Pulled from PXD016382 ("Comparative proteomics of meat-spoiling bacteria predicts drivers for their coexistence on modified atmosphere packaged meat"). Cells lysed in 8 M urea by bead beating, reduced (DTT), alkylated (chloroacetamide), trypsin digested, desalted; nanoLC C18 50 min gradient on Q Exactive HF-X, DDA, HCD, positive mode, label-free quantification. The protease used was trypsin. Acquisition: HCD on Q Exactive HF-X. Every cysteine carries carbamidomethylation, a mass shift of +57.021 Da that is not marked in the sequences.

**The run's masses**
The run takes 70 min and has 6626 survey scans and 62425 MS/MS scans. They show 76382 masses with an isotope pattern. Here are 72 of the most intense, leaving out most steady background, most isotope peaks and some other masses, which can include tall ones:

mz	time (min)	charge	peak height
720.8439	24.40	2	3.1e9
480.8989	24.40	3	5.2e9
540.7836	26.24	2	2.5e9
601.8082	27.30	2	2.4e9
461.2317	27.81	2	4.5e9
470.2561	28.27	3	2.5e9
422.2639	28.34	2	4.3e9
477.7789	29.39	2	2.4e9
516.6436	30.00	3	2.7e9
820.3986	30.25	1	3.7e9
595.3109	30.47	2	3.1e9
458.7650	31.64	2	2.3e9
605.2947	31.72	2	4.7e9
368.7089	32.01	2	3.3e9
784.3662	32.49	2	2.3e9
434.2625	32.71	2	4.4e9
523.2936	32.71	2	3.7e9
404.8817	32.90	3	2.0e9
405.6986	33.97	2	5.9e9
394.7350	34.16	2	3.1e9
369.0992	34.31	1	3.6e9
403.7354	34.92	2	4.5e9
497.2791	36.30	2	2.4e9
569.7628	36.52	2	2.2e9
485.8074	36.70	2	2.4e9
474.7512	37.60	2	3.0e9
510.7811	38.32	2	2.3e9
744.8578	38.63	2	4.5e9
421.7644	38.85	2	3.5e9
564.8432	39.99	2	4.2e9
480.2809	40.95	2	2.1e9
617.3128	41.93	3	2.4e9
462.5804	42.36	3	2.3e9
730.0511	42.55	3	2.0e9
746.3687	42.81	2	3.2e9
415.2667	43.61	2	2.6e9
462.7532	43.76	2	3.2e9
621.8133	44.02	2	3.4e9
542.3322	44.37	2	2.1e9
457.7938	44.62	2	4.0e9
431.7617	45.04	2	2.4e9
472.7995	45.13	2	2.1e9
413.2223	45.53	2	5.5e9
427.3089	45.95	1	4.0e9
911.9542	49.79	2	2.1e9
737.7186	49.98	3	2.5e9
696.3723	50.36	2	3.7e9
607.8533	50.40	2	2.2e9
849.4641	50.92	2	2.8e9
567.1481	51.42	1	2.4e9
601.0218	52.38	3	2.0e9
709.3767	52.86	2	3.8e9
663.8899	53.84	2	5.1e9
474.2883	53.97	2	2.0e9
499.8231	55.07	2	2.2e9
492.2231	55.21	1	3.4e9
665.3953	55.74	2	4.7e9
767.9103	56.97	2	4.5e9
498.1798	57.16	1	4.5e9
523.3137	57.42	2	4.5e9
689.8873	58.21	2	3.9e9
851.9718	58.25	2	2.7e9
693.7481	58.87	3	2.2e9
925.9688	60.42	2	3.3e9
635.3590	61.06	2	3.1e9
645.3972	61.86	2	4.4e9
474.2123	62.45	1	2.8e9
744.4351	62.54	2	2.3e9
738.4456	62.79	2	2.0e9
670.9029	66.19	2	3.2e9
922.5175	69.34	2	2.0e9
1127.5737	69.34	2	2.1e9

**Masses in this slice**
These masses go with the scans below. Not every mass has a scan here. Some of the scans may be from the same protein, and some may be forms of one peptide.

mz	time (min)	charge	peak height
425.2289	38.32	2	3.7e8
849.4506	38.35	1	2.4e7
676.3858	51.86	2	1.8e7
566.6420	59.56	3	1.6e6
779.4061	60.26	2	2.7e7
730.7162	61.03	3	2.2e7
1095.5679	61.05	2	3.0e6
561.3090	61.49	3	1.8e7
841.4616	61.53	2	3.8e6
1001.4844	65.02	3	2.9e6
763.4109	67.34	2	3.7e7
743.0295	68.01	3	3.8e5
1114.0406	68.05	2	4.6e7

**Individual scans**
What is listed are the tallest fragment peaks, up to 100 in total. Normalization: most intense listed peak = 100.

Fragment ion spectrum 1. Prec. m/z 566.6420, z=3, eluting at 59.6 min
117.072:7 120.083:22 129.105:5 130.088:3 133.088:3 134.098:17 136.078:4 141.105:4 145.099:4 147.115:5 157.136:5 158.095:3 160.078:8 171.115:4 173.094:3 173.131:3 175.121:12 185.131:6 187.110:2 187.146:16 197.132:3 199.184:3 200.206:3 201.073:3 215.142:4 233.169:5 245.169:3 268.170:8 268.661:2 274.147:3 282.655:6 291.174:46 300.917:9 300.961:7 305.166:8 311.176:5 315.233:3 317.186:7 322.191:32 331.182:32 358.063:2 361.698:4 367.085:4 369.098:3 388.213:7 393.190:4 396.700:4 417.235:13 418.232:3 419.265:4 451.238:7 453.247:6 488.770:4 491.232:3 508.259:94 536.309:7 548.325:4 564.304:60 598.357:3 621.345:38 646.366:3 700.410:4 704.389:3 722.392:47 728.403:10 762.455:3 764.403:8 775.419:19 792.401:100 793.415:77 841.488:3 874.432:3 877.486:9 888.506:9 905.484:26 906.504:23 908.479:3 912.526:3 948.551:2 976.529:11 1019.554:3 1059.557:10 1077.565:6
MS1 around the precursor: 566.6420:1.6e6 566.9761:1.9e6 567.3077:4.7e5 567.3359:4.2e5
Possible identities:
1. RIM[Oxidation]FPMIATLGEFR 0.99
Protein: Phosphoenolpyruvate-protein phosphotransferase (ptsP, A0AAW9K5H8)
Ions assigned: 792.40 -> b(6); 508.26 -> y(4); 564.30 -> b(4); 722.39 -> y(6); 621.35 -> y(5); 331.18 -> b(5)++; 322.19 -> y(2); 905.48 -> b(7); 906.50 -> y(8); 120.08 -> F immonium; 775.42 -> y(7)-H2O; 187.15 -> internal TL-CO; 417.24 -> b(3); 175.12 -> y(1); 976.53 -> b(8); 1059.56 -> b(9)-H2O; 728.40 -> b(6)-CH4SO; 888.51 -> y(8)-H2O; 877.49 -> a(7); 764.40 -> a(6); 305.17 -> y(2)-NH3; 536.31 -> a(4); 388.21 -> y(7)-H2O++; 451.24 -> y(3); 453.25 -> b(7)++; 1077.57 -> b(9); 282.66 -> b(4)++; 185.13 -> internal IA; 311.18 -> y(5)++; 157.14 -> internal IA-CO; 488.77 -> b(8)++; 215.14 -> internal TL; 396.70 -> b(6)++; 145.10 -> internal AT-CO; 171.12 -> internal LG; 361.70 -> y(6)++; 197.13 -> internal TL-H2O; 173.09 -> internal AT; 912.53 -> b(8)-CH4SO; 841.49 -> b(7)-CH4SO; 158.10 -> y(1)-NH3; 704.39 -> y(6)-H2O; 491.23 -> y(4)-NH3; 1019.55 -> y(9)-H2O

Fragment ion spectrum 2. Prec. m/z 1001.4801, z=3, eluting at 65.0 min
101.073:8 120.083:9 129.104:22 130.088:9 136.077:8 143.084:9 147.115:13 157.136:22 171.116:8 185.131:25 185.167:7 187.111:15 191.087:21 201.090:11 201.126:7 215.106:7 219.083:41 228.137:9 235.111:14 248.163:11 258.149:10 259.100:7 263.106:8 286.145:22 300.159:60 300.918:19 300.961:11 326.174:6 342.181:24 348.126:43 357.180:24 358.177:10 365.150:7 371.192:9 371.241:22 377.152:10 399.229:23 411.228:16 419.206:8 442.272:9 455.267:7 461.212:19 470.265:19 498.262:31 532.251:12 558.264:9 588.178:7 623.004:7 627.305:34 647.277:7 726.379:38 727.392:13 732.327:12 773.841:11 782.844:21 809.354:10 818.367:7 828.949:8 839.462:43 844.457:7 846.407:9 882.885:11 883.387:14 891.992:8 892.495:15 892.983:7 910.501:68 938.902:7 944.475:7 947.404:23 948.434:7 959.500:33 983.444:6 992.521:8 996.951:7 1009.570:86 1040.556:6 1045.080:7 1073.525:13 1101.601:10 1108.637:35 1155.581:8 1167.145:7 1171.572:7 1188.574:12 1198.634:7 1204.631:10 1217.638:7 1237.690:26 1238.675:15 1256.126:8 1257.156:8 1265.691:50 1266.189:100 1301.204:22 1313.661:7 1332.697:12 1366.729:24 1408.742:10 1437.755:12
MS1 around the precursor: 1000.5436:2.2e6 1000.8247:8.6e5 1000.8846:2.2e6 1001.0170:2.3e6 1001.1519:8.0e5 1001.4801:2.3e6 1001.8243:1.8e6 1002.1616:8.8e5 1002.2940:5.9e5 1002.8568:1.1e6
Possible identities:
1. M[Oxidation]AELADKAINDCDTAEEVVALVESYTK at M+1 0.99
Protein: Phosphoenolpyruvate-protein phosphotransferase (ptsP, A0AAW9K5H8)
Ions assigned: 1009.57 -> y(9); 910.50 -> y(8); 300.16 -> internal LAD; 839.46 -> y(7); 348.13 -> b(3); 219.08 -> b(2); 726.38 -> y(6); 1108.64 -> y(10); 627.31 -> y(5); 959.50 -> b(9); 498.26 -> y(4); 1237.69 -> y(11); 185.13 -> internal LA; 1366.73 -> y(12); 947.40 -> b(17)++; 399.23 -> internal EVVA; 157.14 -> internal LA-CO; 129.10 -> y(1)-H2O; 782.84 -> b(14)++; 191.09 -> a(2); 461.21 -> b(4); 411.23 -> y(3); 892.50 -> y(8)-H2O; 883.39 -> b(16)++ isotope; 147.12 -> y(1); 532.25 -> b(5); 732.33 -> b(13)++; 1437.76 -> y(13); 1188.57 -> b(11); 773.84 -> b(14)-H2O++; 201.09 -> internal AE; 248.16 -> y(2); 882.89 -> b(16)++; 809.35 -> b(15)-H2O++; 846.41 -> b(8); 228.14 -> internal IN; 130.09 -> y(1)-NH3; 171.12 -> internal VA; 136.08 -> Y immonium; 818.37 -> b(15)++; 647.28 -> b(6); 938.90 -> b(17)-NH3++; 996.95 -> b(18)++

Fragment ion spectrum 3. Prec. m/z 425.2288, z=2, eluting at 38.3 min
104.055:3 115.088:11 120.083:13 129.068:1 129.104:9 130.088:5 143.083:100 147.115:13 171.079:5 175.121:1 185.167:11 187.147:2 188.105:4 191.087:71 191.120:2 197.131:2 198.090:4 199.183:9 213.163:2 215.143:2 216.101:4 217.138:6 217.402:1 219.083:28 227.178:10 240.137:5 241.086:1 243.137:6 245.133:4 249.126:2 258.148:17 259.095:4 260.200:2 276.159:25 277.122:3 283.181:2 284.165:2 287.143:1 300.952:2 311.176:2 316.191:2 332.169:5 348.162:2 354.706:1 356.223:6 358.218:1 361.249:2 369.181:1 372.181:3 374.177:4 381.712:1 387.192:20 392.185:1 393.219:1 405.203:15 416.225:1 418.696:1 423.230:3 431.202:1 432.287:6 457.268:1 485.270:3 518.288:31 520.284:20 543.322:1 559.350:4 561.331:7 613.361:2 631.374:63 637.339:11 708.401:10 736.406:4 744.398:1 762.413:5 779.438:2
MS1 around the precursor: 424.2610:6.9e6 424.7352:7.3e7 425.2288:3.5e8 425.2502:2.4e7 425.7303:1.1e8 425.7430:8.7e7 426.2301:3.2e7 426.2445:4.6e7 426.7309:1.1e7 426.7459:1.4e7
Possible identities:
1. SMLLEEK 0.99
Protein: Phosphoenolpyruvate-protein phosphotransferase (ptsP, A0AAW9K5H8)
Ions assigned: 191.09 -> a(2); 631.37 -> y(5); 518.29 -> y(4); 219.08 -> b(2); 276.16 -> y(2); 387.19 -> y(3)-H2O; 258.15 -> y(2)-H2O; 405.20 -> y(3); 147.12 -> y(1); 227.18 -> internal LL; 129.10 -> y(1)-H2O; 199.18 -> internal LL-CO; 356.22 -> internal LLE; 217.14 -> internal ML-CO; 243.14 -> internal LE; 762.41 -> y(6); 332.17 -> b(3); 130.09 -> y(1)-NH3; 245.13 -> internal ML; 259.10 -> internal EE; 372.18 -> internal LEE; 104.06 -> M immonium; 485.27 -> internal LLEE; 613.36 -> y(5)-H2O; 215.14 -> internal LE-CO; 316.19 -> y(5)++; 381.71 -> y(6)++; 744.40 -> y(6)-H2O; 358.22 -> internal MLL; 241.09 -> internal EE-H2O; 416.23 -> precursor-H2O++
Likely interfering peptide: AAFEATLK (2+, m/z 425.74): 143.08 -> b(2); 260.20 -> y(2); 361.25 -> y(3); 432.29 -> y(4); 561.33 -> y(5); 708.40 -> y(6); 779.44 -> y(7)

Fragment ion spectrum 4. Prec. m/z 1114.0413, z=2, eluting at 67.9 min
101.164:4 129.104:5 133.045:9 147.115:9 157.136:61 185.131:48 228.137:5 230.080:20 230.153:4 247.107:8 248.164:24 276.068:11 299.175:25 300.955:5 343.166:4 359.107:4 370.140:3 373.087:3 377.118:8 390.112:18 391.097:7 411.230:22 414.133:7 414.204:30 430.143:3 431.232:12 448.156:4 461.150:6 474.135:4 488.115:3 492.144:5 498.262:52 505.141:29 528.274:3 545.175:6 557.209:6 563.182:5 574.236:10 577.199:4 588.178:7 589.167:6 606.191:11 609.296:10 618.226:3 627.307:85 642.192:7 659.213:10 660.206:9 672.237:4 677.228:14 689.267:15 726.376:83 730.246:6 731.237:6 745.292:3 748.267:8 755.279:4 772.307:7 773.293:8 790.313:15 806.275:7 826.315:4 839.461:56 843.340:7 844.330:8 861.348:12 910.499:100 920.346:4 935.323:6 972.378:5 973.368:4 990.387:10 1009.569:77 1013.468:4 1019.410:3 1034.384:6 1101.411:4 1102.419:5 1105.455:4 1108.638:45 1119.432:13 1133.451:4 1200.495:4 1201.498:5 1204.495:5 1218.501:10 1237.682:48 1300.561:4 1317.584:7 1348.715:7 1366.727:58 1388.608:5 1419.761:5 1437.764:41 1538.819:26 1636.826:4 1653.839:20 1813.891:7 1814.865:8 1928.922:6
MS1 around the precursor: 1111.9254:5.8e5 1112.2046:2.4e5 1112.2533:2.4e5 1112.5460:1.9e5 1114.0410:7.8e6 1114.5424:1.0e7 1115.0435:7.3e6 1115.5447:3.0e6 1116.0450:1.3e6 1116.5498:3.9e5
Possible identities:
1. AINDCDTAEEVVALVESYTK 0.99
Protein: Phosphoenolpyruvate-protein phosphotransferase (ptsP, A0AAW9K5H8)
Ions assigned: 910.50 -> y(8); 627.31 -> y(5); 726.38 -> y(6); 1009.57 -> y(9); 157.14 -> a(2); 1366.73 -> y(12); 839.46 -> y(7); 498.26 -> y(4); 185.13 -> b(2); 1237.68 -> y(11); 1108.64 -> y(10); 1437.76 -> y(13); 414.20 -> b(4); 505.14 -> internal NDCD; 1538.82 -> y(14); 299.18 -> b(3); 248.16 -> y(2); 411.23 -> y(3); 1653.84 -> y(15); 230.08 -> internal ND; 390.11 -> internal NDC; 790.31 -> b(7); 689.27 -> b(6); 1119.43 -> b(10); 861.35 -> b(8); 276.07 -> internal DC; 609.30 -> y(5)-H2O; 990.39 -> b(9); 574.24 -> b(5); 1218.50 -> b(11); 133.05 -> C(cam) immonium; 147.12 -> y(1); 844.33 -> b(8)-NH3; 377.12 -> internal CDT; 773.29 -> b(7)-NH3; 772.31 -> b(7)-H2O; 843.34 -> b(8)-H2O; 1317.58 -> b(12); 391.10 -> internal DCD; 1813.89 -> y(16); 1348.72 -> y(12)-H2O; 557.21 -> b(5)-NH3; 492.14 -> internal DCDT; 1102.42 -> b(10)-NH3; 972.38 -> b(9)-H2O; 1201.50 -> b(11)-H2O isotope; 1419.76 -> y(13)-H2O; 1388.61 -> b(13); 129.10 -> y(1)-H2O; 228.14 -> internal IN; 343.17 -> internal IND; 973.37 -> b(9)-NH3; 230.15 -> y(2)-H2O; 1636.83 -> y(15)-NH3; 672.24 -> b(6)-NH3; 1300.56 -> b(12)-NH3; 1013.47 -> y(18)-NH3++; 448.16 -> internal CDTA; 1200.50 -> b(11)-H2O; 359.11 -> internal CDT-H2O

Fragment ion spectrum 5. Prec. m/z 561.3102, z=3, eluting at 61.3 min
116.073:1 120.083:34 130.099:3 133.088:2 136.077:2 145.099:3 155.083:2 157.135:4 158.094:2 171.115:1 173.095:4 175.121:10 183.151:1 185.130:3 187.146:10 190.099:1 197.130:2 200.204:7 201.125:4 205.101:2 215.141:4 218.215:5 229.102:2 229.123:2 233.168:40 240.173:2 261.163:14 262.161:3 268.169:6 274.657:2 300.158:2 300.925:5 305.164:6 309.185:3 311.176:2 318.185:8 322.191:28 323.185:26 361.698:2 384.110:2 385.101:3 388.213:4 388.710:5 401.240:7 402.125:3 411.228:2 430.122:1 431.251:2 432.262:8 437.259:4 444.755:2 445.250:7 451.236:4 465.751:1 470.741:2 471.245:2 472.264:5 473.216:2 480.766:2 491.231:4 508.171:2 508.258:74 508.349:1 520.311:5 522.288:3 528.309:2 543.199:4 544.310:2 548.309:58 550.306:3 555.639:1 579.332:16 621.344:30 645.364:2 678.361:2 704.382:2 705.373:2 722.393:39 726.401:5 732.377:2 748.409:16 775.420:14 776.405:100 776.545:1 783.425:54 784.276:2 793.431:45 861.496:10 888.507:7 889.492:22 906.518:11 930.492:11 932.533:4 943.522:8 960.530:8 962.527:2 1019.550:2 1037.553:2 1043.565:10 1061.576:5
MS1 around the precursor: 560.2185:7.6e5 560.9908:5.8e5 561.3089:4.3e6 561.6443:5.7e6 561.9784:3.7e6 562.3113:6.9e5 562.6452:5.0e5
Against scan 1, the neutral mass is about 16.00 Da lighter. The peaks in common include scan 1's y(2), y(3), y(4), y(5), y(5)++, y(6), y(6)++ and y(8). Moved by the same mass, divided by the ion's charge: scan 1's b(3) to 401.24, b(4) to 548.31, b(4)++ to 274.66, b(5)++ to 323.19, b(6) to 776.41.
Possible identities:
1. RIMFPMIATLGEFR 0.99
Protein: Phosphoenolpyruvate-protein phosphotransferase (ptsP, A0AAW9K5H8)
Ions assigned: 776.41 -> b(6); 508.26 -> y(4); 548.31 -> b(4); 793.43 -> y(7); 722.39 -> y(6); 120.08 -> F immonium; 621.34 -> y(5); 322.19 -> y(2); 323.19 -> b(5)++; 889.49 -> b(7); 748.41 -> a(6); 775.42 -> y(7)-H2O; 906.52 -> y(8); 1043.57 -> b(9)-H2O; 175.12 -> y(1); 861.50 -> a(7); 187.15 -> internal TL-CO; 960.53 -> b(8); 445.25 -> b(7)++; 888.51 -> y(8)-H2O; 401.24 -> b(3); 305.16 -> y(2)-NH3; 520.31 -> a(4); 388.71 -> b(6)++; 1061.58 -> b(9); 451.24 -> y(3); 173.10 -> internal AT; 932.53 -> a(8); 215.14 -> internal TL; 388.21 -> y(7)-H2O++; 491.23 -> y(4)-NH3; 157.14 -> internal IA-CO; 201.13 -> b(3)++; 522.29 -> b(9)-H2O++; 185.13 -> internal IA; 145.10 -> internal AT-CO; 311.18 -> y(5)++; 155.08 -> internal AT-H2O; 197.13 -> internal TL-H2O; 361.70 -> y(6)++; 645.36 -> b(5); 1019.55 -> y(9)-H2O; 444.76 -> y(8)-H2O++; 274.66 -> b(4)++; 158.09 -> y(1)-NH3; 480.77 -> b(8)++; 1037.55 -> y(9); 300.16 -> internal LGE; 229.10 -> internal PM; 704.38 -> y(6)-H2O; 555.64 -> precursor-NH3+++; 171.12 -> internal LG

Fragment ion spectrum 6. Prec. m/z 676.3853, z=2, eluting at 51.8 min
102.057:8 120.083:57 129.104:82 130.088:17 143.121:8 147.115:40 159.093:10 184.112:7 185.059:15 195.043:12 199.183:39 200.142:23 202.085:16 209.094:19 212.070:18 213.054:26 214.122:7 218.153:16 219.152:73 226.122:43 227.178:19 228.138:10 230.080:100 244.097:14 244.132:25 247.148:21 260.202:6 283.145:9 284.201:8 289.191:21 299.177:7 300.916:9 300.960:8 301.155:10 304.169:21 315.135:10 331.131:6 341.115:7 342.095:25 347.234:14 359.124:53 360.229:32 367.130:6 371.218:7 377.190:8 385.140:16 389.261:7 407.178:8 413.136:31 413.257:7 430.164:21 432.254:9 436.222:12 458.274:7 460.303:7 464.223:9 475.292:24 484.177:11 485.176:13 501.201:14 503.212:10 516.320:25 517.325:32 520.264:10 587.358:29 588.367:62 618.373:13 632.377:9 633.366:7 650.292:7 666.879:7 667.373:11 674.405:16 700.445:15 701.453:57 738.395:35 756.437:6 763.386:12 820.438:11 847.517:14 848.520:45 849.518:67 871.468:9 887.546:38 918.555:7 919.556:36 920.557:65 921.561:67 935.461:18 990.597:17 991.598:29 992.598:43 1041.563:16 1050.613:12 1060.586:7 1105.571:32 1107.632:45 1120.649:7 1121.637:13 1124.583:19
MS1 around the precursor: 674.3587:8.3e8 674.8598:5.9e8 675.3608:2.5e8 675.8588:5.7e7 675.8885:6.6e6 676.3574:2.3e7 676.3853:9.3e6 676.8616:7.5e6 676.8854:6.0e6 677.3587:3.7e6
Possible identities: unassigned

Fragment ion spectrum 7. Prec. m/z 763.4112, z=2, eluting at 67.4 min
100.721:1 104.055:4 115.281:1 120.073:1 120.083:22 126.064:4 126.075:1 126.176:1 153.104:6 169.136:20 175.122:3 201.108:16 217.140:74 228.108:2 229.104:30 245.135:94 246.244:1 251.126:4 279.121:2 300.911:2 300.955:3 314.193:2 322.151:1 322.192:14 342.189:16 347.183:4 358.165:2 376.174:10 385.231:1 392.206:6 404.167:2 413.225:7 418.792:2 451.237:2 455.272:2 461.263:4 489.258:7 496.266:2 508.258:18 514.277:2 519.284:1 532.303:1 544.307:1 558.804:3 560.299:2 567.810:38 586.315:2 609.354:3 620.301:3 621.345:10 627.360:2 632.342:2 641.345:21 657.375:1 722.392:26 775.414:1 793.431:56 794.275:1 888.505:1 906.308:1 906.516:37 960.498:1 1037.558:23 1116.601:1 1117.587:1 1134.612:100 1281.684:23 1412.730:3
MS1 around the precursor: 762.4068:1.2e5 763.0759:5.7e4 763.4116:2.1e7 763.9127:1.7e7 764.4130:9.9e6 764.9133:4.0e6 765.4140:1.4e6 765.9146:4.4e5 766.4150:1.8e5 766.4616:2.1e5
Compared with scan 5, the neutral mass is about 156.10 Da lighter. The peaks in common include scan 5's y(2), y(3), y(4), y(5), y(6), y(7), y(8) and y(9). Shifted by that mass: that scan's b(3) to 245.14 (b(2) here), b(4) to 392.21 (b(3) here), b(5) to 489.26 (b(4) here), b(6) to 620.30 (b(5) here).
Possible identities:
1. IMFPMIATLGEFR 0.99
Protein: Phosphoenolpyruvate-protein phosphotransferase (ptsP, A0AAW9K5H8)
Ions assigned: 1134.61 -> y(10); 245.14 -> b(2); 217.14 -> a(2); 793.43 -> y(7); 567.81 -> y(10)++; 906.52 -> y(8); 229.10 -> internal PM; 722.39 -> y(6); 1037.56 -> y(9); 1281.68 -> y(11); 120.08 -> F immonium; 641.35 -> y(11)++; 508.26 -> y(4); 201.11 -> internal PM-CO; 342.19 -> internal PMI; 322.19 -> y(2); 621.35 -> y(5); 376.17 -> internal MFP; 413.23 -> internal PMIA; 489.26 -> b(4); 392.21 -> b(3); 104.06 -> M immonium; 461.26 -> a(4); 251.13 -> internal MF-CO; 1412.73 -> y(12); 175.12 -> y(1); 558.80 -> y(10)-H2O++; 620.30 -> b(5); 514.28 -> internal PMIAT; 451.24 -> y(3); 627.36 -> internal PMIATL; 632.34 -> y(11)-H2O++; 279.12 -> internal MF; 775.41 -> y(7)-H2O; 888.51 -> y(8)-H2O; 519.28 -> y(9)++; 1117.59 -> y(10)-NH3; 1116.60 -> y(10)-H2O

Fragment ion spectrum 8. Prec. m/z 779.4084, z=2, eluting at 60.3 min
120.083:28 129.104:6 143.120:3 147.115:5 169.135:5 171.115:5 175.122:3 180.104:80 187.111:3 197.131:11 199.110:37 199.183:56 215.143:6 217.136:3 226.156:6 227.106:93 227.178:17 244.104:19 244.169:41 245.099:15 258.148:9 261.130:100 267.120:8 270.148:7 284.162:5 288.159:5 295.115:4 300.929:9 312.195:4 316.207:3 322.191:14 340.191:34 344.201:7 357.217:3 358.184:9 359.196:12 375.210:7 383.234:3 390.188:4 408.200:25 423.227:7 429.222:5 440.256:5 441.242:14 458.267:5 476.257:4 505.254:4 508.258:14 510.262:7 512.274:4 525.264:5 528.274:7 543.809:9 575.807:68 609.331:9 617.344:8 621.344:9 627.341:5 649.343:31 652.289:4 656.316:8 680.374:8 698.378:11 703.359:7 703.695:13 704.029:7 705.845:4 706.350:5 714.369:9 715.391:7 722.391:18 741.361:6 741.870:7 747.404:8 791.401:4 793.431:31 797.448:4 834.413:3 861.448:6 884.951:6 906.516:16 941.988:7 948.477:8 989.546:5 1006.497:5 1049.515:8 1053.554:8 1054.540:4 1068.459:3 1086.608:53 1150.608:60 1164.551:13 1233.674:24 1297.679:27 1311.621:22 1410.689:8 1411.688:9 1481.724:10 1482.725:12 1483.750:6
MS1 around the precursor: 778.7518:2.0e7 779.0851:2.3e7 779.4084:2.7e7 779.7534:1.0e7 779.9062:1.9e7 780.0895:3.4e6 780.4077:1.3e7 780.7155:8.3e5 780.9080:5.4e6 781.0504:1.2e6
Compared with scan 7, the neutral mass is about 31.99 Da heavier. Recurring here: that scan's y(1), y(2), y(4), y(5), y(6), y(7) and y(8). Shifted by that mass: scan 7's b(5) to 652.29.
Possible identities:
1. IM[Oxidation]FPM[Oxidation]IATLGEFR 0.99
Protein: Phosphoenolpyruvate-protein phosphotransferase (ptsP, A0AAW9K5H8)
Ions assigned: 261.13 -> b(2); 575.81 -> y(10)++; 1150.61 -> y(10); 1086.61 -> y(10)-CH4SO; 793.43 -> y(7); 649.34 -> y(11)++; 120.08 -> F immonium; 1297.68 -> y(11); 408.20 -> b(3); 1233.67 -> y(11)-CH4SO; 722.39 -> y(6); 906.52 -> y(8); 322.19 -> y(2); 508.26 -> y(4); 197.13 -> b(2)-CH4SO; 543.81 -> y(10)-CH4SO++; 358.18 -> internal PM[Oxidation]I; 621.34 -> y(5); 617.34 -> y(11)-CH4SO++; 1053.55 -> y(9); 747.40 -> precursor-CH4SO++; 344.20 -> b(3)-CH4SO; 429.22 -> internal PM[Oxidation]IA; 390.19 -> b(3)-H2O; 505.25 -> b(4); 652.29 -> b(5); 175.12 -> y(1)

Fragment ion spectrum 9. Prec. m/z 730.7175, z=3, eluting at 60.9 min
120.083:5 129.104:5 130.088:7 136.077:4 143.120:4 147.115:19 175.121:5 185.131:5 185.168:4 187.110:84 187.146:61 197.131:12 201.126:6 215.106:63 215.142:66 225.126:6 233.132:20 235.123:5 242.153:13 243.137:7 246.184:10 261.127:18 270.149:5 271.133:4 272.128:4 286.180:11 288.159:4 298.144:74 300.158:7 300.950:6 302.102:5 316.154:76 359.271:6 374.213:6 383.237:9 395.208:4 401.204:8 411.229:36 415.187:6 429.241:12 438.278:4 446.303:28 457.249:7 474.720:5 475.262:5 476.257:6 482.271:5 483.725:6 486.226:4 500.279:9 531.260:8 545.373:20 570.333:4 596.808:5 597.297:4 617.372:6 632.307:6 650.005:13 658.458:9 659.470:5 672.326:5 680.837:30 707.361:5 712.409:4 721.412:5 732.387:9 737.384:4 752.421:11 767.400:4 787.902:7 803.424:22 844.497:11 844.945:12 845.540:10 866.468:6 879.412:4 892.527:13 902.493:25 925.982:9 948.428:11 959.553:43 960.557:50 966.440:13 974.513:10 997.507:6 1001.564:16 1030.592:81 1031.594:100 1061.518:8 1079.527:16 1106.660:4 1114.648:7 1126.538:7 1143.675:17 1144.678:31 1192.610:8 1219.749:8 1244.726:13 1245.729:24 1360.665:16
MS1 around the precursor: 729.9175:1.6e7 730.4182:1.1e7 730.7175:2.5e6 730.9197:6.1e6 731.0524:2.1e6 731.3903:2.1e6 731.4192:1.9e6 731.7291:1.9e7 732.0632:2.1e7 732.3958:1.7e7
Possible identities:
1. ELPYLTLPHEMNPFLGYR 0.90
Protein: Phosphoenolpyruvate-protein phosphotransferase (ptsP, A0AAW9K5H8)
Ions assigned: 215.14 -> a(2); 680.84 -> y(11)++; 1360.67 -> y(11); 650.01 -> y(16)+++; 752.42 -> y(6); 974.51 -> y(16)++; 925.98 -> y(15)++; 243.14 -> b(2); 787.90 -> y(13)++; 1126.54 -> y(9); 225.13 -> b(2)-H2O; 632.31 -> y(10)++; 997.51 -> y(8); 866.47 -> y(7); 672.33 -> y(11)-NH3++; 175.12 -> y(1); 120.08 -> F immonium; 136.08 -> Y immonium; 395.21 -> y(3); 737.38 -> y(12)++
Likely interfering peptide: DVTLADDAIVSLVK (2+, m/z 729.92): 147.12 -> y(1); 215.11 -> b(2); 246.18 -> y(2); 316.15 -> b(3); 359.27 -> y(3); 429.24 -> b(4); 446.30 -> y(4); 500.28 -> b(5); 545.37 -> y(5); 658.46 -> y(6); 959.55 -> y(9); 1030.59 -> y(10); 1143.68 -> y(11); 1244.73 -> y(12)

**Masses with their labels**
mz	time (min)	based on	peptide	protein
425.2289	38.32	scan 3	SMLLEEK	ptsP
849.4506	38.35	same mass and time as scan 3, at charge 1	SMLLEEK	ptsP
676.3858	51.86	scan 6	unlabelled	-
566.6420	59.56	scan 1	RIM[Oxidation]FPMIATLGEFR	ptsP
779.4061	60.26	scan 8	IM[Oxidation]FPM[Oxidation]IATLGEFR	ptsP
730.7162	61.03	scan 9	ELPYLTLPHEMNPFLGYR	ptsP
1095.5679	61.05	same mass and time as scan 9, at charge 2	ELPYLTLPHEMNPFLGYR	ptsP
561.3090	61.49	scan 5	RIMFPMIATLGEFR	ptsP
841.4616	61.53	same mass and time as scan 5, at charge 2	RIMFPMIATLGEFR	ptsP
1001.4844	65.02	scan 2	M[Oxidation]AELADKAINDCDTAEEVVALVESYTK at M+1	ptsP
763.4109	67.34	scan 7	IMFPMIATLGEFR	ptsP
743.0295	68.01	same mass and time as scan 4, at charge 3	AINDCDTAEEVVALVESYTK	ptsP
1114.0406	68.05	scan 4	AINDCDTAEEVVALVESYTK	ptsP

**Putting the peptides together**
- Scans 1, 2, 3, 4, 5, 7, 8 and 9: 6 peptides of Phosphoenolpyruvate-protein phosphotransferase (ptsP, A0AAW9K5H8). These scans cover residues 343-360, 389-402, 406-412 and 547-573 of its 573 residues.